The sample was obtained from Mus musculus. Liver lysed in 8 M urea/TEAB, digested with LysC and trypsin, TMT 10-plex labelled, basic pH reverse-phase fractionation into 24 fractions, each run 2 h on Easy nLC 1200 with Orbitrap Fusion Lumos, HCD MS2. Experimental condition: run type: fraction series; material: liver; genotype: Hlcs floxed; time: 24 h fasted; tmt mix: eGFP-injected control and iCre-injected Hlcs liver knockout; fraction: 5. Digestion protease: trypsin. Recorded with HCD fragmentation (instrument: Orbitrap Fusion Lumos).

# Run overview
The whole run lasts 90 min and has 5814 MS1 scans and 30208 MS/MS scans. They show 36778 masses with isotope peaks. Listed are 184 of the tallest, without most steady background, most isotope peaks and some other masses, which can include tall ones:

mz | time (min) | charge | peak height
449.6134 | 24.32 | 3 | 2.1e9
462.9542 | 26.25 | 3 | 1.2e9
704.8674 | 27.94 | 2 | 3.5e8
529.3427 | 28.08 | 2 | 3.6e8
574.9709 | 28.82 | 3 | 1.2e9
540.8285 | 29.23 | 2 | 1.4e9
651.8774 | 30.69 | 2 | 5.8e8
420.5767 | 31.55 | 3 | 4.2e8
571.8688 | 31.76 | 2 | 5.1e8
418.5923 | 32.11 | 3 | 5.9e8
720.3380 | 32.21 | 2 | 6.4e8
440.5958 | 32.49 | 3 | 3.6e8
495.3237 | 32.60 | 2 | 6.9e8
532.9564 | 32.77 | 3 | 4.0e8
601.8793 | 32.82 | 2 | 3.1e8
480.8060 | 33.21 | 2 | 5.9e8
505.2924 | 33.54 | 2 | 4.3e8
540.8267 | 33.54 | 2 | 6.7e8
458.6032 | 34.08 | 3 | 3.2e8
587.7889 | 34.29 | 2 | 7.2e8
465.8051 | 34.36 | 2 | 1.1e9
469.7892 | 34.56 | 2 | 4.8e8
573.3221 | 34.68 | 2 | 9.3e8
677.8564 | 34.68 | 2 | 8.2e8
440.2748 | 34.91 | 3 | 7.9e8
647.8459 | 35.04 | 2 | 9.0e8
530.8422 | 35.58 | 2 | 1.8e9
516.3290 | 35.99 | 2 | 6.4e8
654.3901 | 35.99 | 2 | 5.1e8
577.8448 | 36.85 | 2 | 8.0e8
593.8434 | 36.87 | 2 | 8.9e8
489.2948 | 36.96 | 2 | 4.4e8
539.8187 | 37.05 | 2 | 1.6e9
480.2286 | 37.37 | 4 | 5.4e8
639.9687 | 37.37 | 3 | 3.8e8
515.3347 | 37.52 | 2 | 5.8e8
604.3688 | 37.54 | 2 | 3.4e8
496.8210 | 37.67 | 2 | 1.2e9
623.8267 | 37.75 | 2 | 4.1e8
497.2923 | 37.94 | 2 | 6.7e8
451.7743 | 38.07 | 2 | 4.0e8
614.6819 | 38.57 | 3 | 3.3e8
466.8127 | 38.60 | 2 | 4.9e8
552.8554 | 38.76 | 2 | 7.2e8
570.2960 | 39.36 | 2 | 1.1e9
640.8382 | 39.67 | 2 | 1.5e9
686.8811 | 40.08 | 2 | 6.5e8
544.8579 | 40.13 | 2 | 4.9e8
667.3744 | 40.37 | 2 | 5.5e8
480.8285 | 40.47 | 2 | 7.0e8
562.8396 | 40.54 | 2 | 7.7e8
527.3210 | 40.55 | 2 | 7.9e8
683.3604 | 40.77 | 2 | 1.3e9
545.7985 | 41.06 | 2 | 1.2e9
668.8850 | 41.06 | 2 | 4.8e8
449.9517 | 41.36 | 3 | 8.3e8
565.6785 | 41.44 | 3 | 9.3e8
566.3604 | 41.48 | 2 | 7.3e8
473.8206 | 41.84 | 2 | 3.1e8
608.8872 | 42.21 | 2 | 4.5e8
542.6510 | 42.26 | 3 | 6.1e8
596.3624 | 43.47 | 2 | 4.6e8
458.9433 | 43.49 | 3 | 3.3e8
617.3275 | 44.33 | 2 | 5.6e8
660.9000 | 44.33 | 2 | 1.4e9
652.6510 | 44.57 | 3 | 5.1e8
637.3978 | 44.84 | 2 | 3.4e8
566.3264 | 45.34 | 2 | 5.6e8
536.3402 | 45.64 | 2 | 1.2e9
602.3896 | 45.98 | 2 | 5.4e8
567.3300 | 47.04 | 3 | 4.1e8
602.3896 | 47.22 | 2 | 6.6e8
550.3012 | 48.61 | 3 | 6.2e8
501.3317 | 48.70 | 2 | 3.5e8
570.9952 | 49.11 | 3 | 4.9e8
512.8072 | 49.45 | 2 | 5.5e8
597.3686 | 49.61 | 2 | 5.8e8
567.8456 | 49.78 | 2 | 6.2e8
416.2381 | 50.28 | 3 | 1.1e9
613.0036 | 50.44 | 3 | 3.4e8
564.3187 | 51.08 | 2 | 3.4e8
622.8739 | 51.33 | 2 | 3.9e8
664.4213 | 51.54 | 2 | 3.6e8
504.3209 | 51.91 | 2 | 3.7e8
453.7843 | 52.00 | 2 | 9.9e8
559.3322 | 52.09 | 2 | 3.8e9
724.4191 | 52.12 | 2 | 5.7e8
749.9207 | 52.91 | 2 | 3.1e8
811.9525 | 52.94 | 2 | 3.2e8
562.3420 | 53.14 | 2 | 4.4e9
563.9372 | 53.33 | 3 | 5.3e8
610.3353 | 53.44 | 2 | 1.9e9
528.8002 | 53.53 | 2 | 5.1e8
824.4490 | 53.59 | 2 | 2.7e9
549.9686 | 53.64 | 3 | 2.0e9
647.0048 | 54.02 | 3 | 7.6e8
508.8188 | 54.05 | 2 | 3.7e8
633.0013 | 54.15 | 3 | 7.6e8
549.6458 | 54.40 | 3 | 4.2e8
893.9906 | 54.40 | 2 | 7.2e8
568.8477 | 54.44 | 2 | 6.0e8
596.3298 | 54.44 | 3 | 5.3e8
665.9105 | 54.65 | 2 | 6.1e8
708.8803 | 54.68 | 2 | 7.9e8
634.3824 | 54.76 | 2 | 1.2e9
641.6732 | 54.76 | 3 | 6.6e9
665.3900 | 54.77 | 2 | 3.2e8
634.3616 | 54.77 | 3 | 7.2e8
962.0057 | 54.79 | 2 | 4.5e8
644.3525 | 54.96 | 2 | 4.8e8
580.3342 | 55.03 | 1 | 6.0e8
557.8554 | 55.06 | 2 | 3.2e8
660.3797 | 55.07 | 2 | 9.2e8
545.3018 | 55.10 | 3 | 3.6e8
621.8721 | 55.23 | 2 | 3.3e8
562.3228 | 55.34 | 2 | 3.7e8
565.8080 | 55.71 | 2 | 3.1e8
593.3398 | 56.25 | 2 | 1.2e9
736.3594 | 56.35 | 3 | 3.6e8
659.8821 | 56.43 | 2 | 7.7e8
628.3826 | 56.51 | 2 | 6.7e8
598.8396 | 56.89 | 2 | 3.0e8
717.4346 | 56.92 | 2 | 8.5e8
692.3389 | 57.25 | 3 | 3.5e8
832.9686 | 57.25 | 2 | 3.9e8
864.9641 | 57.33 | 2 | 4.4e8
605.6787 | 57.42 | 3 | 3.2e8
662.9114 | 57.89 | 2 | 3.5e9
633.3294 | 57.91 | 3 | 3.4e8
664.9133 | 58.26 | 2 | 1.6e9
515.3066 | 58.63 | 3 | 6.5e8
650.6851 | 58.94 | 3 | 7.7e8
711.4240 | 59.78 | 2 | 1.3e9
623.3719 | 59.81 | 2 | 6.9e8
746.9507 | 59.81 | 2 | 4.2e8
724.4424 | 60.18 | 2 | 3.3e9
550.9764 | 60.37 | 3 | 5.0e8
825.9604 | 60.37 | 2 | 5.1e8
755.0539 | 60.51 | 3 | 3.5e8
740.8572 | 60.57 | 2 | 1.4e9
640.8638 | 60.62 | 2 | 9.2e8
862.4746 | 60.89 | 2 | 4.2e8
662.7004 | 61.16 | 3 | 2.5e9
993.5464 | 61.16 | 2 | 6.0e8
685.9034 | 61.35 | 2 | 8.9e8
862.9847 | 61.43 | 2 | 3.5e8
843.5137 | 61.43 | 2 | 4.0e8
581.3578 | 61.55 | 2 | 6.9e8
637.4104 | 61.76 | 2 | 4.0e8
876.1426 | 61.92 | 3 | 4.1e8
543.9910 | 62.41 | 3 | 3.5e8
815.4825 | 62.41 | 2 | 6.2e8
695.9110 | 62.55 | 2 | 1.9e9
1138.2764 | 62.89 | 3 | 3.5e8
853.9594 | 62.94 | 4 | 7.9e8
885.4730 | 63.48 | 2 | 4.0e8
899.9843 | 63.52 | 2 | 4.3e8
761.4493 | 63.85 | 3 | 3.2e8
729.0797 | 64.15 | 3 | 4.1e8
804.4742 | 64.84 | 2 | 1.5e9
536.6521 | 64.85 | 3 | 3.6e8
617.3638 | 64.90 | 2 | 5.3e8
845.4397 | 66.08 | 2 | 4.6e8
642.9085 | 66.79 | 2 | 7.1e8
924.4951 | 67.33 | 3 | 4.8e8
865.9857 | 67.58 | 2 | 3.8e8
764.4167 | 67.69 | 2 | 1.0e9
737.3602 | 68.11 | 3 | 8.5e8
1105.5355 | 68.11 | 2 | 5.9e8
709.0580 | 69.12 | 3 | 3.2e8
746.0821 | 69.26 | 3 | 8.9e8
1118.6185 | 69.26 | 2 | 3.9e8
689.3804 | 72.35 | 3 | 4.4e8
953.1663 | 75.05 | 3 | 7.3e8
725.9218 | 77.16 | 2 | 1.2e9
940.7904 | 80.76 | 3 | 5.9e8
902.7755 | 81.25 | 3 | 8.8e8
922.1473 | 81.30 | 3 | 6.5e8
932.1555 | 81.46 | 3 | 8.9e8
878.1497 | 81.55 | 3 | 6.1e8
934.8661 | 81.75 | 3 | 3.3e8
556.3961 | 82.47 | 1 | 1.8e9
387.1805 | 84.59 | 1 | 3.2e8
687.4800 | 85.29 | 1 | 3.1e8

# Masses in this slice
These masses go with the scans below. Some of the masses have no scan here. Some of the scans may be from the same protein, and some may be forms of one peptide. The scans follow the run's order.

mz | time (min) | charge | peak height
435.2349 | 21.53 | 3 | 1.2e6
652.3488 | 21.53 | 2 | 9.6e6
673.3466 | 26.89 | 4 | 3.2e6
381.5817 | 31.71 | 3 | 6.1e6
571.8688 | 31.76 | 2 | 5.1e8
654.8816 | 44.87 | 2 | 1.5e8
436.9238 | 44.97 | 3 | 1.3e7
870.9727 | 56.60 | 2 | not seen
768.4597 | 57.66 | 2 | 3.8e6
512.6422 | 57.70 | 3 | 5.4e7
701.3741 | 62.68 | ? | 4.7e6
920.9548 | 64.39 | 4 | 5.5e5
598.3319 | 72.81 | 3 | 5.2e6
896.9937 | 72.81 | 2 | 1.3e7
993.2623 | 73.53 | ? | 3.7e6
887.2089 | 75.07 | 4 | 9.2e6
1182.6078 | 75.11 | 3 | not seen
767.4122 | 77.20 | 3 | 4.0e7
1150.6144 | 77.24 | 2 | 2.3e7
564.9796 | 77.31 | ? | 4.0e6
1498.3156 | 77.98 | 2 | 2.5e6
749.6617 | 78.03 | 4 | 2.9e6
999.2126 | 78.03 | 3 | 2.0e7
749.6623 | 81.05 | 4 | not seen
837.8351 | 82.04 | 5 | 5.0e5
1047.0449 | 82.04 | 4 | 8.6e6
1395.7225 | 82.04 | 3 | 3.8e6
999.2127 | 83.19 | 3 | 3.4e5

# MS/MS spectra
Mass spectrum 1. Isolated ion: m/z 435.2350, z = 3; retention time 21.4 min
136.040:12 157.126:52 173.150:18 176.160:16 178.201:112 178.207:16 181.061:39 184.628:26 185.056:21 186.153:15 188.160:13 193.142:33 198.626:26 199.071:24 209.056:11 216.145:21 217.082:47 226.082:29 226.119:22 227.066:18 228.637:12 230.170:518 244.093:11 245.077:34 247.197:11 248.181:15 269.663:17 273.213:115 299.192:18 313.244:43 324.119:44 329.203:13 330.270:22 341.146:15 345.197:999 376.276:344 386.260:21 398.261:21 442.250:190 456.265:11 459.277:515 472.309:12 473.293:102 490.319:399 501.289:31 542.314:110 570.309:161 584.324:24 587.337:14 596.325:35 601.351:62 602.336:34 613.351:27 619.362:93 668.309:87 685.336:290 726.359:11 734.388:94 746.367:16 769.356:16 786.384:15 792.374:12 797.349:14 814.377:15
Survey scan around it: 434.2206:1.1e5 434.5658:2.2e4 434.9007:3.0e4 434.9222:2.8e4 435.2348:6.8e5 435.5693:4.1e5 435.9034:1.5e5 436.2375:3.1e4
Candidate sequences:
- [TMT6plex]-DPQDENK[TMT6plex]	firm
Peak identities: DE-CO internal = 217.082, PQ internal = 226.119, DE-H2O internal = 227.066, intact tag = 230.170, QD internal = 244.093, DE internal = 245.077, PQD internal = 341.146, b1+ = 345.197, y1+ = 376.276, b2+ = 442.250, y2-H2O+ = 472.309, y2-NH3+ = 473.293, y2+ = 490.319, a3+ = 542.314, b3+ = 570.309, y3-H2O+ = 601.351, y3-NH3+ = 602.336, y3+ = 619.362, b4-NH3+ = 668.309, b4+ = 685.336, y4+ = 734.388, a5+ = 786.384, b5-NH3+ = 797.349, b5+ = 814.377

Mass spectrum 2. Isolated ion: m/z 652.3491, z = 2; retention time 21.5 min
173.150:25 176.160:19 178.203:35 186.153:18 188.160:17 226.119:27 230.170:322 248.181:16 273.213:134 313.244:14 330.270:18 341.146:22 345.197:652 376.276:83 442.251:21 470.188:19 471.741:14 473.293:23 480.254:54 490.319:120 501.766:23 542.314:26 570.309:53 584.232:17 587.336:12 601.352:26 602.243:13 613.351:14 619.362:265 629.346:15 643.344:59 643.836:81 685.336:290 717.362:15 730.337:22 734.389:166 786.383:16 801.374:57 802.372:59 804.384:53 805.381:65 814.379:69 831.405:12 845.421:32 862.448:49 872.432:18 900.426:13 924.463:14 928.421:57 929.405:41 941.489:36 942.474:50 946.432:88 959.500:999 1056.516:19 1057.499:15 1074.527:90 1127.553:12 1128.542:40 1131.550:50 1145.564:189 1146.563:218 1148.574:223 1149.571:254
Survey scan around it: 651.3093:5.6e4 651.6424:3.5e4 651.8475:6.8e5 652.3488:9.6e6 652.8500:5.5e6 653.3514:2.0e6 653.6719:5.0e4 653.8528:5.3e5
The same neutral mass as scan 1, in a different charge state and at about the same time. Recurring here: that scan's b2+, b3+, b4+, b5+, y1+, y2+, y3+ and y4+.
Candidate sequences:
- [TMT6plex]-DPQDENK[TMT6plex]	firm
Peak identities: PQ internal = 226.119, intact tag = 230.170, PQD internal = 341.146, b1+ = 345.197, y1+ = 376.276, b2+ = 442.251, PQDE internal = 470.188, y6-NH3++ = 471.741, y2-NH3+ = 473.293, y6++ = 480.254, y2+ = 490.319, a3+ = 542.314, b3+ = 570.309, PQDEN internal = 584.232, y3-H2O+ = 601.352, y3+ = 619.362, parent-H2O++ = 643.344, parent-NH3++ = 643.836, b4+ = 685.336, y4-NH3+ = 717.362, y4+ = 734.389, a5+ = 786.383, b5+ = 814.379, y5-NH3+ = 845.421, y5+ = 862.448, a6+ = 900.426, b6+ = 928.421, y6-H2O+ = 941.489, y6-NH3+ = 942.474, y6+ = 959.500

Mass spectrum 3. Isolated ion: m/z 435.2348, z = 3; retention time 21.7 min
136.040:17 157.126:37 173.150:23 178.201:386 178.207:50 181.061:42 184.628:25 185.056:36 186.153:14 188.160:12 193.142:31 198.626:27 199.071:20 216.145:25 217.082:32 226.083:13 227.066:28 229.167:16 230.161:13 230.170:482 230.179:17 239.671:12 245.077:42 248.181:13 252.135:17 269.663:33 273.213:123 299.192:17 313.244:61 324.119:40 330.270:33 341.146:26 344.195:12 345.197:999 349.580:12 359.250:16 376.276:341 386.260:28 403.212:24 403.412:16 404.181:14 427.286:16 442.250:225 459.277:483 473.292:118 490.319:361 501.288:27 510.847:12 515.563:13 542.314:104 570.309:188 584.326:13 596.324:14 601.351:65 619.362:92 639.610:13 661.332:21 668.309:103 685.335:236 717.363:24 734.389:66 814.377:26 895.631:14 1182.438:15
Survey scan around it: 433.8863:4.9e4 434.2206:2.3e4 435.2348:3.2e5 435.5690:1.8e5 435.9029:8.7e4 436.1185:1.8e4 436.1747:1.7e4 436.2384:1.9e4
The same precursor as scan 1 and at about the same time. Shared peaks include that scan's b2+, b3+, b4+, b5+, y1+, y2+, y3+ and y4+.
Candidate sequences:
- [TMT6plex]-DPQDENK[TMT6plex]	firm
Peak identities: DE-CO internal = 217.082, DE-H2O internal = 227.066, intact tag = 230.170, DE internal = 245.077, PQD internal = 341.146, b1+ = 345.197, y1-NH3+ = 359.250, y1+ = 376.276, b2+ = 442.250, y2-NH3+ = 473.292, y2+ = 490.319, a3+ = 542.314, b3+ = 570.309, y3-H2O+ = 601.351, y3+ = 619.362, b4-NH3+ = 668.309, b4+ = 685.335, y4-NH3+ = 717.363, y4+ = 734.389, b5+ = 814.377

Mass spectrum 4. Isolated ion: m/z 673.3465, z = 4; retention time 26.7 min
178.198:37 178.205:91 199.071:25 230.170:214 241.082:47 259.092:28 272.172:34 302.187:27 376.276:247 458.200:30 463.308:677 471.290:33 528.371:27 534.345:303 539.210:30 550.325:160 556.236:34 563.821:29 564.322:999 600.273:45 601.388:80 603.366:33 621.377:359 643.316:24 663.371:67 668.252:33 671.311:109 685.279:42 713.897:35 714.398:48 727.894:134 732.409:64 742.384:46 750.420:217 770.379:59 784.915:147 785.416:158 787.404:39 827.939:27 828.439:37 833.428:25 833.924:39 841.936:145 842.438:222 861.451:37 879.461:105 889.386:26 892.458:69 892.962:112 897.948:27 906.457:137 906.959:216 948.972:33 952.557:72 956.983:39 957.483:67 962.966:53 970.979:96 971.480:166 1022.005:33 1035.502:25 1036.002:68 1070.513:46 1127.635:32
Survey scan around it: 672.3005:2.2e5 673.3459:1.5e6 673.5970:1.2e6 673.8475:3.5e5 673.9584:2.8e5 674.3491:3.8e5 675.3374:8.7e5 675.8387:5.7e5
Candidate sequences:
- ADRDAAAVK[TMT6plex]PTENNEEESASK[TMT6plex]	firm
Peak identities: intact tag = 230.170, EE-H2O internal = 241.082, EE internal = 259.092, y4-H2O++ = 302.187, y1+ = 376.276, b4+ = 458.200, y2+ = 463.308, AVK[TMT6plex] internal = 528.371, y3+ = 534.345, PTENN internal = 556.236, b9++ = 564.322, b6+ = 600.273, y4-H2O+ = 603.366, y4+ = 621.377, a7+ = 643.316, b11++ = 663.371, b7+ = 671.311, PTENNE internal = 685.279, b12++ = 727.894, y5-H2O+ = 732.409, a8+ = 742.384, y5+ = 750.420, b8+ = 770.379, b13++ = 784.915, b13++ iso1 = 785.416, b14-NH3++ = 833.428, b14-NH3++ iso1 = 833.924, b14++ = 841.936, b14++ iso1 = 842.438, y6-H2O+ = 861.451, y6+ = 879.461, b15-NH3++ = 897.948, b15++ = 906.457, b15++ iso1 = 906.959, b16++ = 970.979, b16++ iso1 = 971.480, b17++ = 1035.502, b18-NH3++ = 1070.513, b9+ = 1127.635

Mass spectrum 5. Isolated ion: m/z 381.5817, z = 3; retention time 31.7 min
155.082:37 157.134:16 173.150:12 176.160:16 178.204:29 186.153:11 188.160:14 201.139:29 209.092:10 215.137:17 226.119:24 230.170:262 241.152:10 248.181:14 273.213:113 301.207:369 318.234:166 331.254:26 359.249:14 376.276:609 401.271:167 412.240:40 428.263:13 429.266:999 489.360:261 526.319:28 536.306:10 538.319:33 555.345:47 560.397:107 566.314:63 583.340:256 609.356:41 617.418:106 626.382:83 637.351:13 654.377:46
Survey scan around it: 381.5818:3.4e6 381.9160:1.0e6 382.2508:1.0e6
Candidate sequences:
- [TMT6plex]-AQPGALK[TMT6plex]	firm
Peak identities: PG internal = 155.082, QP internal = 226.119, intact tag = 230.170, a1+ = 273.213, b1+ = 301.207, y1-NH3+ = 359.249, y1+ = 376.276, a2+ = 401.271, b2-NH3+ = 412.240, b2+ = 429.266, y2+ = 489.360, b3+ = 526.319, a4+ = 555.345, y3+ = 560.397, b4-NH3+ = 566.314, b4+ = 583.340, y4+ = 617.418, a5+ = 626.382, b5-NH3+ = 637.351, b5+ = 654.377

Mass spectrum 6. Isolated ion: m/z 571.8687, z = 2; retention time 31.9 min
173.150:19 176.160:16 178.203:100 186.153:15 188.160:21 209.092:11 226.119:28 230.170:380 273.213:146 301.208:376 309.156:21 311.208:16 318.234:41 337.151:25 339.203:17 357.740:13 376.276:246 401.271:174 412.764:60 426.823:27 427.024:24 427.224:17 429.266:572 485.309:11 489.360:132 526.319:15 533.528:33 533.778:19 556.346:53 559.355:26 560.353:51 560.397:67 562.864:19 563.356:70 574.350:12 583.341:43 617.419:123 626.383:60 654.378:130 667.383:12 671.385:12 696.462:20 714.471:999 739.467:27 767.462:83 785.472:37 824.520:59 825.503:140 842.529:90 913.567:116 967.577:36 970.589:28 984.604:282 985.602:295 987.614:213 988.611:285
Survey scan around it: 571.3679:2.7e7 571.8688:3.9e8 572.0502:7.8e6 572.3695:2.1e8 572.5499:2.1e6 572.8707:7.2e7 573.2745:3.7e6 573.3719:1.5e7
Same neutral mass as scan 5, in a different charge state and at about the same time. Recurring here: that scan's b2+, b3+, b4+, b5+, y1+, y2+, y3+ and y4+.
Candidate sequences:
- [TMT6plex]-AQPGALK[TMT6plex]	firm
Peak identities: QP internal = 226.119, intact tag = 230.170, a1+ = 273.213, b1+ = 301.208, PGAL internal = 339.203, y5++ = 357.740, y1+ = 376.276, a2+ = 401.271, b2+ = 429.266, y2+ = 489.360, b3+ = 526.319, y3+ = 560.397, parent-H2O++ = 562.864, parent-NH3++ = 563.356, b4+ = 583.341, y4+ = 617.419, a5+ = 626.383, b5+ = 654.378, y5+ = 714.471, a6+ = 739.467, b6+ = 767.462, y6-NH3+ = 825.503, y6+ = 842.529

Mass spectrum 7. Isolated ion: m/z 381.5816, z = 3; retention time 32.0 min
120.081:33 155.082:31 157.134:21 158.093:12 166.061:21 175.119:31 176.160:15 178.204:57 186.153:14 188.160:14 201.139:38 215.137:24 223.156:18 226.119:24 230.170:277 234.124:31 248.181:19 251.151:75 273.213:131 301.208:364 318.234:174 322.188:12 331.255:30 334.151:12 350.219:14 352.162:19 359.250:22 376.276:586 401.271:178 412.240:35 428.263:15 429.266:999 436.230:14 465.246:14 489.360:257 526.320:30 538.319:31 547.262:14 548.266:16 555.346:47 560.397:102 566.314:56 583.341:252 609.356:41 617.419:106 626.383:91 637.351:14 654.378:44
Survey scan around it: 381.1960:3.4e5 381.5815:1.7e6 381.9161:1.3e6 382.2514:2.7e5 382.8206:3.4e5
Same neutral mass as scan 6, at another charge and at about the same time. The peaks in common include that scan's b2+, b3+, b4+, b5+, y1+, y2+, y3+ and y4+.
Candidate sequences:
- [TMT6plex]-AQPGALK[TMT6plex]	firm
Peak identities: PG internal = 155.082, QP internal = 226.119, intact tag = 230.170, a1+ = 273.213, b1+ = 301.208, y1-NH3+ = 359.250, y1+ = 376.276, a2+ = 401.271, b2-NH3+ = 412.240, b2+ = 429.266, y2+ = 489.360, b3+ = 526.320, a4+ = 555.346, y3+ = 560.397, b4-NH3+ = 566.314, b4+ = 583.341, y4+ = 617.419, a5+ = 626.383, b5-NH3+ = 637.351, b5+ = 654.378

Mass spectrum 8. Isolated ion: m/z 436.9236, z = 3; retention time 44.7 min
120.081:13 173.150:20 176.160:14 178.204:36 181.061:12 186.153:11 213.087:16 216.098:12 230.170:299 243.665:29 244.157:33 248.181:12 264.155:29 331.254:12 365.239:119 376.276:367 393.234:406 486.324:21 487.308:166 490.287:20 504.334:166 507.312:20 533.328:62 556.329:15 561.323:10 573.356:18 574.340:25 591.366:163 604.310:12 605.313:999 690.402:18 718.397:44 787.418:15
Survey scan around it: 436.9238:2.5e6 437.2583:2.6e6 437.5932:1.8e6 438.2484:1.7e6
Candidate sequences:
- [TMT6plex]-YPDISQK[TMT6plex]	firm
Peak identities: PD internal = 213.087, SQ internal = 216.098, intact tag = 230.170, y2-NH3++ = 244.157, a1+ = 365.239, y1+ = 376.276, b1+ = 393.234, y2-H2O+ = 486.324, y2-NH3+ = 487.308, b2+ = 490.287, y2+ = 504.334, y3-H2O+ = 573.356, y3-NH3+ = 574.340, y3+ = 591.366, b3+ = 605.313, a4+ = 690.402, b4+ = 718.397, b5-H2O+ = 787.418

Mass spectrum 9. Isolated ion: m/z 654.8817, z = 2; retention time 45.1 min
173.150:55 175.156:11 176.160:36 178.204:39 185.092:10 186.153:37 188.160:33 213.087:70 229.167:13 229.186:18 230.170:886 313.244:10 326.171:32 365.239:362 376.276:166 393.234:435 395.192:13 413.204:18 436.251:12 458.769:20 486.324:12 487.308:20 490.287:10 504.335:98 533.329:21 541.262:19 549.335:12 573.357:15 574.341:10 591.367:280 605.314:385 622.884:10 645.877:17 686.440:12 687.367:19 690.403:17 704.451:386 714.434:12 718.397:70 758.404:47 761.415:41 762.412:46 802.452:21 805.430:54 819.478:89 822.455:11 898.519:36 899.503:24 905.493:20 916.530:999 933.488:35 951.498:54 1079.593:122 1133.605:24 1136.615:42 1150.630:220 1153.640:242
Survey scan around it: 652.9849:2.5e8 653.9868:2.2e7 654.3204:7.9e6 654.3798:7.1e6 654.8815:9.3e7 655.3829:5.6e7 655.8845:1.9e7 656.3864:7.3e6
The same neutral mass as scan 8, at another charge and at about the same time. Shared peaks include that scan's b1+, b2+, b3+, b4+, y1+, y2+ and y3+.
Candidate sequences:
- [TMT6plex]-YPDISQK[TMT6plex]	firm
Peak identities: PD-CO internal = 185.092, PD internal = 213.087, intact tag = 230.170, PDI internal = 326.171, a1+ = 365.239, y1+ = 376.276, b1+ = 393.234, PDIS internal = 413.204, y6++ = 458.769, y2-H2O+ = 486.324, y2-NH3+ = 487.308, b2+ = 490.287, y2+ = 504.335, PDISQ internal = 541.262, y3-H2O+ = 573.357, y3-NH3+ = 574.341, y3+ = 591.367, b3+ = 605.314, parent-H2O++ = 645.877, y4-H2O+ = 686.440, a4+ = 690.403, y4+ = 704.451, b4+ = 718.397, y5-NH3+ = 802.452, b5+ = 805.430, y5+ = 819.478, y6-H2O+ = 898.519, y6-NH3+ = 899.503, a6+ = 905.493, y6+ = 916.530, b6+ = 933.488

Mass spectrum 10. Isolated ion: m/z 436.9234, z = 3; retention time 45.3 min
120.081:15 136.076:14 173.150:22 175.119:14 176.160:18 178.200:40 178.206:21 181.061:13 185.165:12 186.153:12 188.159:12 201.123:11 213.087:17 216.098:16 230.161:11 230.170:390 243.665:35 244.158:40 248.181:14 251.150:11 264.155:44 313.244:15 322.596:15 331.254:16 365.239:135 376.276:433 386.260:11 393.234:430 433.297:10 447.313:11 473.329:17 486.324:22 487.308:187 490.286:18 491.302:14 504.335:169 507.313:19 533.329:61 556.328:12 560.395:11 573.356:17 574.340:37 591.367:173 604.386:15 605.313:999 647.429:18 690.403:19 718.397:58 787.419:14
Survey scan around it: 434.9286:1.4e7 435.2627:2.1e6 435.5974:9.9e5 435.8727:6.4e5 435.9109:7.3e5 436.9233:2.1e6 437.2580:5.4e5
The same neutral mass as scan 9, in a different charge state and at about the same time. The peaks in common include that scan's b1+, b2+, b3+, b4+, y1+, y2+ and y3+.
Candidate sequences:
- [TMT6plex]-YPDISQK[TMT6plex]	firm
Peak identities: imm Y = 136.076, IS internal = 201.123, PD internal = 213.087, SQ internal = 216.098, intact tag = 230.170, y2-NH3++ = 244.158, a1+ = 365.239, y1+ = 376.276, b1+ = 393.234, y2-H2O+ = 486.324, y2-NH3+ = 487.308, b2+ = 490.286, y2+ = 504.335, y3-H2O+ = 573.356, y3-NH3+ = 574.340, y3+ = 591.367, b3+ = 605.313, a4+ = 690.403, b4+ = 718.397, b5-H2O+ = 787.419

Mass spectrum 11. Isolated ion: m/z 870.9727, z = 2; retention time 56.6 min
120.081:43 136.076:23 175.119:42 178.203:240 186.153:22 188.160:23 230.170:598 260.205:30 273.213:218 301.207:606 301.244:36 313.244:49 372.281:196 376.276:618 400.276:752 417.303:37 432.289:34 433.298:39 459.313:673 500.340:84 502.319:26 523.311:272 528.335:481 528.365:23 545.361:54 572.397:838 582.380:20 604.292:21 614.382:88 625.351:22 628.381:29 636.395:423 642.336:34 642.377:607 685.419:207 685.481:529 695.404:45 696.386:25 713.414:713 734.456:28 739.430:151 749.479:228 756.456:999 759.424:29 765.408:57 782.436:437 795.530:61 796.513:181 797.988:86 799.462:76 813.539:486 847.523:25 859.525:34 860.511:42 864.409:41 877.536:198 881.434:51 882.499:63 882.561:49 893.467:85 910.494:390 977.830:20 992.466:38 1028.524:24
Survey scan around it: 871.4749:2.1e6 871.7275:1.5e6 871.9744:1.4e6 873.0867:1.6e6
Candidate sequences:
- [TMT6plex]-AVQNAC[Trioxidation]QILM[Oxidation]K[TMT6plex]	good
Peak identities: intact tag = 230.170, a1+ = 273.213, b1+ = 301.207, a2+ = 372.281, y1+ = 376.276, b2+ = 400.276, y2-CH4SO+ = 459.313, a3+ = 500.340, y2+ = 523.311, b3+ = 528.335, y3-CH4SO+ = 572.397, a4+ = 614.382, b4-NH3+ = 625.351, y3+ = 636.395, b4+ = 642.377, a5+ = 685.419, y4-CH4SO+ = 685.481, b5-H2O+ = 695.404, b5-NH3+ = 696.386, b5+ = 713.414, y4+ = 749.479, y5-CH4SO+ = 813.539, y5-NH3+ = 860.511, b6+ = 864.409, y5+ = 877.536, b7+ = 992.466, y6+ = 1028.524

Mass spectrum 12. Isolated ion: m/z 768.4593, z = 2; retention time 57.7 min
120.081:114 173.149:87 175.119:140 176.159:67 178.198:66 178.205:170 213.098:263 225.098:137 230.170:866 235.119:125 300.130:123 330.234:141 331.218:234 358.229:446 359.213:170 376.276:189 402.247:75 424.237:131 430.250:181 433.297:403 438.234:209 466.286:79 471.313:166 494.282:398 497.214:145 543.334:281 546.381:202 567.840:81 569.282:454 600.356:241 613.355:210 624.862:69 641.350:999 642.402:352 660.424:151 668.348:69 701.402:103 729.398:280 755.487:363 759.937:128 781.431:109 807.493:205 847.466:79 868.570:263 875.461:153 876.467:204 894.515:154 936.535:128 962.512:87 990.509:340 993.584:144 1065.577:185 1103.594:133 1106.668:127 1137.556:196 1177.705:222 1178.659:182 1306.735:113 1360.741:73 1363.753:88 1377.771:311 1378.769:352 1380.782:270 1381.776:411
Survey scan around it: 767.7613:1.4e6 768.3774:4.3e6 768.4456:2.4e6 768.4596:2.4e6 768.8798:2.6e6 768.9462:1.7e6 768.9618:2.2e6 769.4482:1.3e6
Candidate sequences:
- [TMT6plex]-EALVILHENIR	firm
Peak identities: y1+ = 175.119, intact tag = 230.170, a1+ = 331.218, b1+ = 359.213, y3+ = 402.247, b2+ = 430.250, b3+ = 543.334, b8++ = 567.840, b9++ = 624.862, b4+ = 642.402, y5+ = 668.348, b5+ = 755.487, y6+ = 781.431, b6+ = 868.570, y7+ = 894.515, y8+ = 993.584, y9+ = 1106.668, y10+ = 1177.705

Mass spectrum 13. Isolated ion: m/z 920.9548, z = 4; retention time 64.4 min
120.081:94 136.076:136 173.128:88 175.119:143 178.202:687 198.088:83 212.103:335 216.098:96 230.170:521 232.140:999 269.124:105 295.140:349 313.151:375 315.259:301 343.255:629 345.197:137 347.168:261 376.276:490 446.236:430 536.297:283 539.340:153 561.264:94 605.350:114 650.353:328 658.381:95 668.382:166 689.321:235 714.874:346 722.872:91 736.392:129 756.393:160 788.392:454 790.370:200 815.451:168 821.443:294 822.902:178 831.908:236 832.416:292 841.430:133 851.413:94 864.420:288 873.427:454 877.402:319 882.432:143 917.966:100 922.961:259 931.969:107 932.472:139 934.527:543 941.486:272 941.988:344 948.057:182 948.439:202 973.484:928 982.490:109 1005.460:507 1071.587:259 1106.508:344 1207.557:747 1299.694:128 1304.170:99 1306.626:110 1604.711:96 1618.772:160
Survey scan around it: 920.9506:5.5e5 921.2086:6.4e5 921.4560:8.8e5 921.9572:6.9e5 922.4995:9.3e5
Candidate sequences:
- [TMT6plex]-IPMSYIHLDEM[Oxidation]STVTVPNTVTTGASTGADVN[Deamidated]GR	firm
Peak identities: imm Y = 136.076, y1+ = 175.119, NT-H2O internal = 198.088, PN internal = 212.103, NT internal = 216.098, intact tag = 230.170, y2+ = 232.140, PNT-H2O internal = 295.140, PNT internal = 313.151, a1+ = 315.259, b1+ = 343.255, y3+ = 347.168, y4+ = 446.236, b7++ = 536.297, y5+ = 561.264, b9++ = 650.353, b4+ = 658.381, y7+ = 689.321, b10++ = 714.874, b11++ = 788.392, y8+ = 790.370, b5+ = 821.443, b12-H2O++ = 822.902, b12++ = 831.908, b12++ iso1 = 832.416, b13-H2O++ = 873.427, y9+ = 877.402, b13++ = 882.432, b14-H2O++ = 922.961, b14++ = 931.969, b14++ iso1 = 932.472, b6+ = 934.527, y10+ = 948.439, b15-H2O++ = 973.484, b15++ = 982.490, y11+ = 1005.460, b7+ = 1071.587, y12+ = 1106.508, y13+ = 1207.557, b9+ = 1299.694, y14+ = 1306.626, y17+ = 1618.772

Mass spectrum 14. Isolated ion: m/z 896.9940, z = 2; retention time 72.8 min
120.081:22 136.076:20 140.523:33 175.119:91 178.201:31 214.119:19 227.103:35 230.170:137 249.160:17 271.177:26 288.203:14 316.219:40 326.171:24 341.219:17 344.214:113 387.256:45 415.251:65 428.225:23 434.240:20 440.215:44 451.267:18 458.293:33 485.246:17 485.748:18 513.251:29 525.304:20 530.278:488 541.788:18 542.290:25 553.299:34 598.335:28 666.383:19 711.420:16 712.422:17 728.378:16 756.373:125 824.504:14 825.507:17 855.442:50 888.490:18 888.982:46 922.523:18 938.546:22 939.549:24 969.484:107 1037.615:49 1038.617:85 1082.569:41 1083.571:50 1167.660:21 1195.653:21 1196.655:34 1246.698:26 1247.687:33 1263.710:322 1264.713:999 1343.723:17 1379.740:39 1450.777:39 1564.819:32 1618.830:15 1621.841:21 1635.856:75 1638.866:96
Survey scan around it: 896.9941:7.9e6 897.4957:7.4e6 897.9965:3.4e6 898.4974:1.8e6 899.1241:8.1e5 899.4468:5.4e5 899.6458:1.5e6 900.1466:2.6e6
Candidate sequences:
- [TMT6plex]-NADPEVNLLFYLR	firm
Peak identities: imm F = 120.081, imm Y = 136.076, y1+ = 175.119, VN internal = 214.119, PE internal = 227.103, intact tag = 230.170, y2-NH3+ = 271.177, y2+ = 288.203, a1+ = 316.219, PEV internal = 326.171, NLL internal = 341.219, b1+ = 344.214, a2+ = 387.256, b2+ = 415.251, y3-NH3+ = 434.240, PEVN internal = 440.215, y3+ = 451.267, b3-NH3+ = 513.251, b3+ = 530.278, PEVNL internal = 553.299, y4+ = 598.335, PEVNLL internal = 666.383, y5+ = 711.420, a5+ = 728.378, b5+ = 756.373, y6+ = 824.504, b6+ = 855.442, y7+ = 938.546, y7+ iso1 = 939.549, b7+ = 969.484, y8+ = 1037.615, b8+ = 1082.569, b8+ iso1 = 1083.571, a9+ = 1167.660, b9+ = 1195.653, y10+ = 1263.710

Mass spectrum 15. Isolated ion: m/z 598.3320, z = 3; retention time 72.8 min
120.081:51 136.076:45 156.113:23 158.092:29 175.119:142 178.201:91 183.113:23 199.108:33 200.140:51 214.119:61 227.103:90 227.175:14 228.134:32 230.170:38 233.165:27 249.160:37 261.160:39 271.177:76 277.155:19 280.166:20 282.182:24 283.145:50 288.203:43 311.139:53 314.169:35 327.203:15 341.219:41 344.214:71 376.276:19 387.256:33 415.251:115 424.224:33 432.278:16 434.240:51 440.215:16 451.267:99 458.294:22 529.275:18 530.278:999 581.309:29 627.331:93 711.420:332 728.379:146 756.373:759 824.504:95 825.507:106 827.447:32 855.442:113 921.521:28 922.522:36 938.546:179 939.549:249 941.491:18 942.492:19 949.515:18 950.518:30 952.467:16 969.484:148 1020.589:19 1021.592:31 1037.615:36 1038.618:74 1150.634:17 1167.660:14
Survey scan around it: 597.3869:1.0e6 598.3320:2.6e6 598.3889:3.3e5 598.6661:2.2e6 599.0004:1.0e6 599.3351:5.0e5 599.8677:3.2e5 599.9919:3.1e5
The same neutral mass as scan 14, in a different charge state and at about the same time. The peaks in common include that scan's b7+, y1+, y2+, y3+, y5+, y6+, y7+ and y8+.
Candidate sequences:
- [TMT6plex]-NADPEVNLLFYLR	firm
Peak identities: imm F = 120.081, imm Y = 136.076, y1-NH3+ = 158.092, y1+ = 175.119, PE-CO internal = 199.108, NL-CO internal = 200.140, VN internal = 214.119, PE internal = 227.103, LL internal = 227.175, NL internal = 228.134, intact tag = 230.170, LF-CO internal = 233.165, YL-CO internal = 249.160, LF internal = 261.160, y2-NH3+ = 271.177, YL internal = 277.155, FY-CO internal = 283.145, y2+ = 288.203, FY internal = 311.139, VNL internal = 327.203, NLL internal = 341.219, b1+ = 344.214, a2+ = 387.256, b2+ = 415.251, LFY internal = 424.224, y3-NH3+ = 434.240, PEVN internal = 440.215, y3+ = 451.267, b3+ = 530.278, y4-NH3+ = 581.309, b4+ = 627.331, y5+ = 711.420, a5+ = 728.379, b5+ = 756.373, y6+ = 824.504, a6+ = 827.447, b6+ = 855.442, y7-NH3+ = 921.521, y7+ = 938.546, a7+ = 941.491, a7+ iso1 = 942.492, b7-NH3+ = 952.467, b7+ = 969.484, y8-NH3+ = 1020.589, y8+ = 1037.615

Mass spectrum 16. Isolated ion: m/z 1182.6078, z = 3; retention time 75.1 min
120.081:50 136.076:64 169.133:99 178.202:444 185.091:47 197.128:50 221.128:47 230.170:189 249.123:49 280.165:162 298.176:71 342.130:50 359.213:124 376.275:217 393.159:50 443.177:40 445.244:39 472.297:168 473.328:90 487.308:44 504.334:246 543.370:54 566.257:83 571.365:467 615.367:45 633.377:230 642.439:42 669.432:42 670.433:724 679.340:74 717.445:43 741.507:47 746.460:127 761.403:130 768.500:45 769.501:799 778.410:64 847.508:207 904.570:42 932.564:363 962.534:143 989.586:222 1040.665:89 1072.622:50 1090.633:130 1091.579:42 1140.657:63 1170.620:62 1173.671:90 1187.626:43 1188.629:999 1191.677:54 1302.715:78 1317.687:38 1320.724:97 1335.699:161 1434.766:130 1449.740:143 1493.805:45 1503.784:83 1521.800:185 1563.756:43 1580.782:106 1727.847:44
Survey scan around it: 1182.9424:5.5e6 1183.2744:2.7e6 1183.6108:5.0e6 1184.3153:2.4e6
Candidate sequences:
- [TMT6plex]-ELVVVYGTTENSPVTFMNFPEDTLEQK[TMT6plex]	firm
Peak identities: imm F = 120.081, imm Y = 136.076, PV-CO internal = 169.133, SP internal = 185.091, PV internal = 197.128, TF-CO internal = 221.128, intact tag = 230.170, TF internal = 249.123, PVT-H2O internal = 280.165, PVT internal = 298.176, PED internal = 342.130, b1+ = 359.213, y1+ = 376.275, FMN internal = 393.159, PEDT internal = 443.177, PVTF internal = 445.244, b2+ = 472.297, y2-NH3+ = 487.308, y2+ = 504.334, a3+ = 543.370, b3+ = 571.365, y3-H2O+ = 615.367, y3+ = 633.377, a4+ = 642.439, b4+ = 670.433, a5+ = 741.507, y4+ = 746.460, b5+ = 769.501, y5+ = 847.508, a6+ = 904.570, b6+ = 932.564, y6+ = 962.534, b7+ = 989.586, b8-H2O+ = 1072.622, b8+ = 1090.633, y7+ = 1091.579, y8-H2O+ = 1170.620, b9-H2O+ = 1173.671, y8+ = 1188.629, b9+ = 1191.677, b10-H2O+ = 1302.715, y9-H2O+ = 1317.687, b10+ = 1320.724, y9+ = 1335.699, b11+ = 1434.766, y10+ = 1449.740, a12+ = 1493.805, b12-H2O+ = 1503.784, b12+ = 1521.800, y11-NH3+ = 1563.756, y11+ = 1580.782, y12+ = 1727.847

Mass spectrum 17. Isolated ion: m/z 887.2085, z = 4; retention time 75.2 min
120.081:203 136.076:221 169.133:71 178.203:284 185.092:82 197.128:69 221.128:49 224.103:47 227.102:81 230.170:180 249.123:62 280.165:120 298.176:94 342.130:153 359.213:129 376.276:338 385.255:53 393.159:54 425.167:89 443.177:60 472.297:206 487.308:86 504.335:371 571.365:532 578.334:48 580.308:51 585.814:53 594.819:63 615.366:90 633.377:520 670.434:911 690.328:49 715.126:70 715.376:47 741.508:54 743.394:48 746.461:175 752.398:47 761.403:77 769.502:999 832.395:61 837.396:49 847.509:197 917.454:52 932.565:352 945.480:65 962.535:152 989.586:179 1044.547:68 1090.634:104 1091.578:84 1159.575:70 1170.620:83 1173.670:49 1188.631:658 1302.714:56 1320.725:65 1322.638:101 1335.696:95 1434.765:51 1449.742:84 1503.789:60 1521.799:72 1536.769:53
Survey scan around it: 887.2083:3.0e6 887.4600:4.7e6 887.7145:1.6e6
Same neutral mass as scan 16, in a different charge state and at about the same time. The peaks in common include scan 16's y3+, y4+, y5+, y6+, y7+, y8+, y9+ and y10+.
Candidate sequences:
- [TMT6plex]-ELVVVYGTTENSPVTFMNFPEDTLEQK[TMT6plex]	firm
Peak identities: imm F = 120.081, imm Y = 136.076, PV-CO internal = 169.133, SP internal = 185.092, PV internal = 197.128, TF-CO internal = 221.128, PE internal = 227.102, intact tag = 230.170, TF internal = 249.123, PVT-H2O internal = 280.165, PVT internal = 298.176, PED internal = 342.130, b1+ = 359.213, y1+ = 376.276, FMN internal = 393.159, PEDT internal = 443.177, b2+ = 472.297, y2-NH3+ = 487.308, y2+ = 504.335, b3+ = 571.365, y8-H2O++ = 585.814, y8++ = 594.819, y3-H2O+ = 615.366, y3+ = 633.377, b4+ = 670.434, PVTFMN internal = 690.328, a5+ = 741.508, y4+ = 746.461, b5+ = 769.502, y5+ = 847.509, b6+ = 932.565, y6+ = 962.535, b7+ = 989.586, b8+ = 1090.634, y7+ = 1091.578, y8-H2O+ = 1170.620, b9-H2O+ = 1173.670, y8+ = 1188.631, b10-H2O+ = 1302.714, b10+ = 1320.725, y9+ = 1335.696, b11+ = 1434.765, y10+ = 1449.742, b12-H2O+ = 1503.789, b12+ = 1521.799

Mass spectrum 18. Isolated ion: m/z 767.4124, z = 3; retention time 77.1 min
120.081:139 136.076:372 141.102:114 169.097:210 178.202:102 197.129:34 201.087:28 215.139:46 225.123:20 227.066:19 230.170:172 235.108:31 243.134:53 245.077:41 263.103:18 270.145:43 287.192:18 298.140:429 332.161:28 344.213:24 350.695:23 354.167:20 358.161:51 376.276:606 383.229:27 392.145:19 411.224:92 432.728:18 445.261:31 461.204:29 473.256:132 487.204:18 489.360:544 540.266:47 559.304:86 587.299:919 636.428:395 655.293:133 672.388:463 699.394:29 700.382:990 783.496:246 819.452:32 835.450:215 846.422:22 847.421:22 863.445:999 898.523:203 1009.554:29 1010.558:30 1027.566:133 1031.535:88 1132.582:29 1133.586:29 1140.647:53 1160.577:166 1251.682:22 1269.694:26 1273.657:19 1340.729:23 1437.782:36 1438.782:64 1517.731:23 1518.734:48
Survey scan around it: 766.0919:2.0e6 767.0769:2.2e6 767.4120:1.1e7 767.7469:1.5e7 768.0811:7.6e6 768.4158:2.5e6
Candidate sequences:
- [TMT6plex]-GGENIYPAELEDFFLK[TMT6plex]	firm
Peak identities: imm F = 120.081, imm Y = 136.076, PA-CO internal = 141.102, PA internal = 169.097, AE internal = 201.087, EL-CO internal = 215.139, EL-H2O internal = 225.123, ED-H2O internal = 227.066, intact tag = 230.170, DF-CO internal = 235.108, EL internal = 243.134, ED internal = 245.077, DF internal = 263.103, b1+ = 287.192, PAE internal = 298.140, YPA internal = 332.161, b2+ = 344.213, LED internal = 358.161, y1+ = 376.276, EDF internal = 392.145, PAEL internal = 411.224, a3+ = 445.261, YPAE internal = 461.204, b3+ = 473.256, ELED internal = 487.204, y2+ = 489.360, PAELE internal = 540.266, a4+ = 559.304, b4+ = 587.299, y3+ = 636.428, PAELED internal = 655.293, a5+ = 672.388, b5+ = 700.382, y4+ = 783.496, a6+ = 835.450, b6-NH3+ = 846.422, b6-NH3+ iso1 = 847.421, b6+ = 863.445, y5+ = 898.523, y6-H2O+ = 1009.554, y6-H2O+ iso1 = 1010.558, y6+ = 1027.566, b8+ = 1031.535, a9+ = 1132.582, a9+ iso1 = 1133.586, y7+ = 1140.647, b9+ = 1160.577, y8-H2O+ = 1251.682, y8+ = 1269.694, b10+ = 1273.657, y9+ = 1340.729, y10+ = 1437.782, b12+ = 1517.731

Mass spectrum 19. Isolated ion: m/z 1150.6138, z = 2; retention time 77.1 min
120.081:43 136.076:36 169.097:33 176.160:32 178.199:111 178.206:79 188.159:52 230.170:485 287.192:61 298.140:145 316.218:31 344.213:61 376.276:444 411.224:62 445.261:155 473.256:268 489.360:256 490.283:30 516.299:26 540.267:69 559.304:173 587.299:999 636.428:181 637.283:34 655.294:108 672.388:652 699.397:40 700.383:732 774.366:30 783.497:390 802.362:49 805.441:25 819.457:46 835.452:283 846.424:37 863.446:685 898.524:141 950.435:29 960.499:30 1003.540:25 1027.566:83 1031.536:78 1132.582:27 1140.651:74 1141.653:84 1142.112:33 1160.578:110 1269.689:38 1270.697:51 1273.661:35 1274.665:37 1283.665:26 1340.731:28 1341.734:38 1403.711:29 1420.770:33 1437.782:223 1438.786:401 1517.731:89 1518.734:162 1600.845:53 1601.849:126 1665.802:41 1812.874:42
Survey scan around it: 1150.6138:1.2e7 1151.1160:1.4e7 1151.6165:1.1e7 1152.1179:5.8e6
Same neutral mass as scan 18, in a different charge state and at about the same time. Shared peaks include that scan's y3+, y4+, y5+, y6+, y7+, y8+, y9+ and y10+.
Candidate sequences:
- [TMT6plex]-GGENIYPAELEDFFLK[TMT6plex]	firm
Peak identities: imm F = 120.081, imm Y = 136.076, PA internal = 169.097, intact tag = 230.170, b1+ = 287.192, PAE internal = 298.140, a2+ = 316.218, b2+ = 344.213, y1+ = 376.276, PAEL internal = 411.224, a3+ = 445.261, b3+ = 473.256, y2+ = 489.360, PAELE internal = 540.267, a4+ = 559.304, b4+ = 587.299, y3+ = 636.428, PAELED internal = 655.294, a5+ = 672.388, b5+ = 700.383, y4+ = 783.497, a6+ = 835.452, b6-NH3+ = 846.424, b6+ = 863.446, y5+ = 898.524, b7+ = 960.499, a8+ = 1003.540, y6+ = 1027.566, b8+ = 1031.536, a9+ = 1132.582, y7+ = 1140.651, y7+ iso1 = 1141.653, parent-NH3++ = 1142.112, b9+ = 1160.578, y8+ = 1269.689, y8+ iso1 = 1270.697, b10+ = 1273.661, b10+ iso1 = 1274.665, y9+ = 1340.731, y9+ iso1 = 1341.734, y10+ = 1437.782, b12+ = 1517.731, b12+ iso1 = 1518.734, y11+ = 1600.845

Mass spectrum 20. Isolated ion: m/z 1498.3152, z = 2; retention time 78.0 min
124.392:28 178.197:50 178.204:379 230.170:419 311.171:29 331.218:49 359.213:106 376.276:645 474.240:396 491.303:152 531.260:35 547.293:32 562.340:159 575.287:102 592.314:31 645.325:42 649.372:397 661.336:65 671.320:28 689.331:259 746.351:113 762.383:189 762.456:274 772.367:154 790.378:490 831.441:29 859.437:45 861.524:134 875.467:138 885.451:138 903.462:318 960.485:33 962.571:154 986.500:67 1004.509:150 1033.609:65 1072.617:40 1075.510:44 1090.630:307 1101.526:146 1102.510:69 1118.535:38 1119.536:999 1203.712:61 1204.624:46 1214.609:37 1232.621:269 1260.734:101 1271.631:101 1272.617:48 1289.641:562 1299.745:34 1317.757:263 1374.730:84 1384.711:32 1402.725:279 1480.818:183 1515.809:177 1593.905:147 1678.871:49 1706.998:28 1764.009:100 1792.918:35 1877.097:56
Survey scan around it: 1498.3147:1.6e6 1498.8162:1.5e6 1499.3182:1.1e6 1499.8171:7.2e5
Candidate sequences:
- [TMT6plex]-EDTNTITDLGILYGGIGATVISADK[TMT6plex]	firm
Peak identities: intact tag = 230.170, a1+ = 331.218, b1+ = 359.213, y1+ = 376.276, b2+ = 474.240, y2+ = 491.303, a3+ = 547.293, y3+ = 562.340, b3+ = 575.287, y4+ = 649.372, a4+ = 661.336, b4-H2O+ = 671.320, b4+ = 689.331, a5+ = 762.383, y5+ = 762.456, b5-H2O+ = 772.367, b5+ = 790.378, y6+ = 861.524, a6+ = 875.467, b6-H2O+ = 885.451, b6+ = 903.462, y7+ = 962.571, b7-H2O+ = 986.500, b7+ = 1004.509, y8+ = 1033.609, y9-H2O+ = 1072.617, y9+ = 1090.630, b8-H2O+ = 1101.526, b8-NH3+ = 1102.510, b8+ = 1119.536, y10+ = 1203.712, a9+ = 1204.624, b9-H2O+ = 1214.609, b9+ = 1232.621, y11+ = 1260.734, b10-H2O+ = 1271.631, b10-NH3+ = 1272.617, b10+ = 1289.641, y12-H2O+ = 1299.745, y12+ = 1317.757, a11+ = 1374.730, b11-H2O+ = 1384.711, b11+ = 1402.725, y13+ = 1480.818, b12+ = 1515.809, y14+ = 1593.905, b13+ = 1678.871, y15+ = 1706.998, y16+ = 1764.009, b15+ = 1792.918, y17+ = 1877.097

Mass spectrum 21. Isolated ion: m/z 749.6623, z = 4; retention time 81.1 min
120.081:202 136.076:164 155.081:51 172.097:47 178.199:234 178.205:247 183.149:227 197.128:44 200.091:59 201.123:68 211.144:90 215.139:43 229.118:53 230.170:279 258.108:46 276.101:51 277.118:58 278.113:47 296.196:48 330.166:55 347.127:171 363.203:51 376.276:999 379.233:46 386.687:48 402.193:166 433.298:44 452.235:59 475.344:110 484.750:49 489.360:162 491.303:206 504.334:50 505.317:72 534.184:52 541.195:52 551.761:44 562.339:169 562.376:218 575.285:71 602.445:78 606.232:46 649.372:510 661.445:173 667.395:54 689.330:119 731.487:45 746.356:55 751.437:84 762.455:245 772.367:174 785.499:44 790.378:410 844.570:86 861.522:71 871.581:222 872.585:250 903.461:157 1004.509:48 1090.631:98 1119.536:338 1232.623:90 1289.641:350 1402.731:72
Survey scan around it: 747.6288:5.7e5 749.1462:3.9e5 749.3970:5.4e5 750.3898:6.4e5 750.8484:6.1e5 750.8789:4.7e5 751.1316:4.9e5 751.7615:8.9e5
Same neutral mass as scan 20, in a different charge state, but 3 min later. Shared peaks include scan 20's b11+, y1+, y2+, y3+, y4+, y5+, y6+ and y9+.
Candidate sequences:
- [TMT6plex]-EDTNTITDLGILYGGIGATVISADK[TMT6plex]	firm
Peak identities: imm Y = 136.076, TI-H2O internal = 197.128, TV internal = 201.123, TI internal = 215.139, DL internal = 229.118, intact tag = 230.170, YGG internal = 278.113, ITD internal = 330.166, y1+ = 376.276, y2+ = 491.303, y3+ = 562.339, b3+ = 575.285, y4+ = 649.372, b4+ = 689.330, y5+ = 762.455, b5-H2O+ = 772.367, b5+ = 790.378, y6+ = 861.522, b6+ = 903.461, b7+ = 1004.509, y9+ = 1090.631, b8+ = 1119.536, b9+ = 1232.623, b10+ = 1289.641, b11+ = 1402.731

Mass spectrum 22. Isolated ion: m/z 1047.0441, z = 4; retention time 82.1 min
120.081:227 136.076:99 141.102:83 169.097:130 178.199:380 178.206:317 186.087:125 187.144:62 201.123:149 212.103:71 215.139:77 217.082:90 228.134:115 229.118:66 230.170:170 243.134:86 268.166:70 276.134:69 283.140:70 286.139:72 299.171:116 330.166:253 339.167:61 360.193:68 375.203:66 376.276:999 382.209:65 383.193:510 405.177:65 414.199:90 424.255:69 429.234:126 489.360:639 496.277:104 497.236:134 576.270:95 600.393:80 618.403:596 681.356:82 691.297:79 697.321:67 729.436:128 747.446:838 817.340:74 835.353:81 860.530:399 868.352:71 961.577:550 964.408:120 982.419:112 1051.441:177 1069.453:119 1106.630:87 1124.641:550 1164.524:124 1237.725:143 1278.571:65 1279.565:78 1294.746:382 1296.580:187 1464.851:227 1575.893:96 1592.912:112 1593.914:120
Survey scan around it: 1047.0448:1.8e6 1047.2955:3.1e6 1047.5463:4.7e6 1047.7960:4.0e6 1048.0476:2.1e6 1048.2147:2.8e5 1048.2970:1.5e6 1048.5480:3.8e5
Candidate sequences:
- TDIVM[Oxidation]DGSFSINPAVDIGQIEGAFVQGLGLYTLEELK[TMT6plex]	firm
Peak identities: imm F = 120.081, imm Y = 136.076, PA-CO internal = 141.102, PA internal = 169.097, GQ internal = 186.087, TL-CO internal = 187.144, SI internal = 201.123, NP internal = 212.103, TL internal = 215.139, b2+ = 217.082, IN internal = 228.134, DI internal = 229.118, intact tag = 230.170, IE internal = 243.134, PAV internal = 268.166, GAF internal = 276.134, NPA internal = 283.140, AVD internal = 286.139, IGQ internal = 299.171, b3+ = 330.166, IVM[Oxidation] internal = 360.193, FVQ internal = 375.203, y1+ = 376.276, NPAV internal = 382.209, PAVD internal = 383.193, EGAF internal = 405.177, DIGQ internal = 414.199, b4+ = 429.234, y2+ = 489.360, PAVDI internal = 496.277, b5+ = 576.270, y3-H2O+ = 600.393, y3+ = 618.403, b6+ = 691.297, y4-H2O+ = 729.436, y4+ = 747.446, b8-H2O+ = 817.340, b8+ = 835.353, y5+ = 860.530, y6+ = 961.577, b9-H2O+ = 964.408, b9+ = 982.419, b10-H2O+ = 1051.441, b10+ = 1069.453, y7-H2O+ = 1106.630, y7+ = 1124.641, b11-H2O+ = 1164.524, y8+ = 1237.725, b12-H2O+ = 1278.571, b12-H2O+ iso1 = 1279.565, y9+ = 1294.746, b12+ = 1296.580, y11+ = 1464.851, y12-NH3+ = 1575.893, y12+ = 1592.912, y12+ iso1 = 1593.914

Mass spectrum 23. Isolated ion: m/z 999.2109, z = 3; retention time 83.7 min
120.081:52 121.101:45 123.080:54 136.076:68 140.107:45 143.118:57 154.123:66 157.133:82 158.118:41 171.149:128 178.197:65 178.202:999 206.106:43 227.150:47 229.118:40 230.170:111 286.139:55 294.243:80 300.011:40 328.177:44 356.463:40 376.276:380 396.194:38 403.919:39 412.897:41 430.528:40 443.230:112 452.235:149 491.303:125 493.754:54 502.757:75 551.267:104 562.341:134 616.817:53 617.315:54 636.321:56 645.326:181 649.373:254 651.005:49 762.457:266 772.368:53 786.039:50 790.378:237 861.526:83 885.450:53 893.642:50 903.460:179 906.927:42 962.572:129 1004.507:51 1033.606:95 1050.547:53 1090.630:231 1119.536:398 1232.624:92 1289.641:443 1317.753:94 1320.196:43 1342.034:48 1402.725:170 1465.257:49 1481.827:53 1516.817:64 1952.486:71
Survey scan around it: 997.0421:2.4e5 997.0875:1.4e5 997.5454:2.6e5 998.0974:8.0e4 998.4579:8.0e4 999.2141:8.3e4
Same neutral mass as scan 20, in a different charge state, but 6 min later. Recurring here: that scan's y3+, y4+, y5+, y6+, y7+, y8+, y9+ and y12+.
Candidate sequences:
- [TMT6plex]-EDTNTITDLGILYGGIGATVISADK[TMT6plex]	firm
Peak identities: imm Y = 136.076, DL internal = 229.118, intact tag = 230.170, DLG internal = 286.139, y1+ = 376.276, y2+ = 491.303, y3+ = 562.341, y4+ = 649.373, y5+ = 762.457, b5-H2O+ = 772.368, b5+ = 790.378, y6+ = 861.526, b6-H2O+ = 885.450, b6+ = 903.460, y7+ = 962.572, b7+ = 1004.507, y8+ = 1033.606, y9+ = 1090.630, b8+ = 1119.536, b9+ = 1232.624, b10+ = 1289.641, y12+ = 1317.753, b11+ = 1402.725

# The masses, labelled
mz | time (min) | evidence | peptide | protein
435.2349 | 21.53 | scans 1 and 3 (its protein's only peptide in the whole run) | [TMT6plex]-DPQDENK[TMT6plex] | Dcun1d1 (or a close relative) (rests on one peptide)
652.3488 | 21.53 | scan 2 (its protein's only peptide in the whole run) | [TMT6plex]-DPQDENK[TMT6plex] | Dcun1d1 (or a close relative) (rests on one peptide)
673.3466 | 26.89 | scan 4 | ADRDAAAVK[TMT6plex]PTENNEEESASK[TMT6plex] | Eif5b
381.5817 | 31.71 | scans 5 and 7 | [TMT6plex]-AQPGALK[TMT6plex] | Acsf2 (or a close relative)
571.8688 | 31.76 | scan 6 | [TMT6plex]-AQPGALK[TMT6plex] | Acsf2 (or a close relative)
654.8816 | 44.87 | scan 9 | [TMT6plex]-YPDISQK[TMT6plex] | Aox3
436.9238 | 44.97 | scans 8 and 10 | [TMT6plex]-YPDISQK[TMT6plex] | Aox3
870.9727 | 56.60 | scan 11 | [TMT6plex]-AVQNAC[Trioxidation]QILM[Oxidation]K[TMT6plex] | Aox3
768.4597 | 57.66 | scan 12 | [TMT6plex]-EALVILHENIR | Acsf2
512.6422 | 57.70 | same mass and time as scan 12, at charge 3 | [TMT6plex]-EALVILHENIR | Acsf2
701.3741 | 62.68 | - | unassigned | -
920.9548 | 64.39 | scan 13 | [TMT6plex]-IPMSYIHLDEM[Oxidation]STVTVPNTVTTGASTGADVN[Deamidated]GR | Aox3
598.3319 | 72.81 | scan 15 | [TMT6plex]-NADPEVNLLFYLR | Aox3
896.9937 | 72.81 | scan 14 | [TMT6plex]-NADPEVNLLFYLR | Aox3
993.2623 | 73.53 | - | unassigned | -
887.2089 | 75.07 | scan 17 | [TMT6plex]-ELVVVYGTTENSPVTFMNFPEDTLEQK[TMT6plex] | Acsf2
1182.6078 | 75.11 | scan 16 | [TMT6plex]-ELVVVYGTTENSPVTFMNFPEDTLEQK[TMT6plex] | Acsf2
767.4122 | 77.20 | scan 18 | [TMT6plex]-GGENIYPAELEDFFLK[TMT6plex] | Acsf2
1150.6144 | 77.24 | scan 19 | [TMT6plex]-GGENIYPAELEDFFLK[TMT6plex] | Acsf2
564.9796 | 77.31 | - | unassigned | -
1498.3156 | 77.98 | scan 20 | [TMT6plex]-EDTNTITDLGILYGGIGATVISADK[TMT6plex] | Aox3
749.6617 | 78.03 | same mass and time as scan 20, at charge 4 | [TMT6plex]-EDTNTITDLGILYGGIGATVISADK[TMT6plex] | Aox3
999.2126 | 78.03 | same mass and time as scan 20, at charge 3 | [TMT6plex]-EDTNTITDLGILYGGIGATVISADK[TMT6plex] | Aox3
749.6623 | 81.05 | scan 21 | [TMT6plex]-EDTNTITDLGILYGGIGATVISADK[TMT6plex] | Aox3
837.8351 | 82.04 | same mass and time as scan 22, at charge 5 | TDIVM[Oxidation]DGSFSINPAVDIGQIEGAFVQGLGLYTLEELK[TMT6plex] | Aox3
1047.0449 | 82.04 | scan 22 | TDIVM[Oxidation]DGSFSINPAVDIGQIEGAFVQGLGLYTLEELK[TMT6plex] | Aox3
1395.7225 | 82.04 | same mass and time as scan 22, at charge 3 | TDIVM[Oxidation]DGSFSINPAVDIGQIEGAFVQGLGLYTLEELK[TMT6plex] | Aox3
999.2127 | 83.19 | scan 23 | [TMT6plex]-EDTNTITDLGILYGGIGATVISADK[TMT6plex] | Aox3

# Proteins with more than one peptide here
- Scans 5, 6, 7, 12, 16, 17, 18 and 19: 4 peptides of Medium-chain acyl-CoA ligase ACSF2, mitochondrial (Acsf2, Q8VCW8). These scans cover residues 89-99, 200-206, 403-429 and 516-531 of its 615 residues. 1 of the peptides could also come from a close relative.
- Scans 8, 9, 10, 11, 13, 14, 15, 20, 21, 22 and 23: 6 peptides of Aldehyde oxidase 3 (Aox3, G3X982). These scans cover residues 23-35, 451-475, 542-548, 1061-1104 and 1181-1217 of its 1335 residues.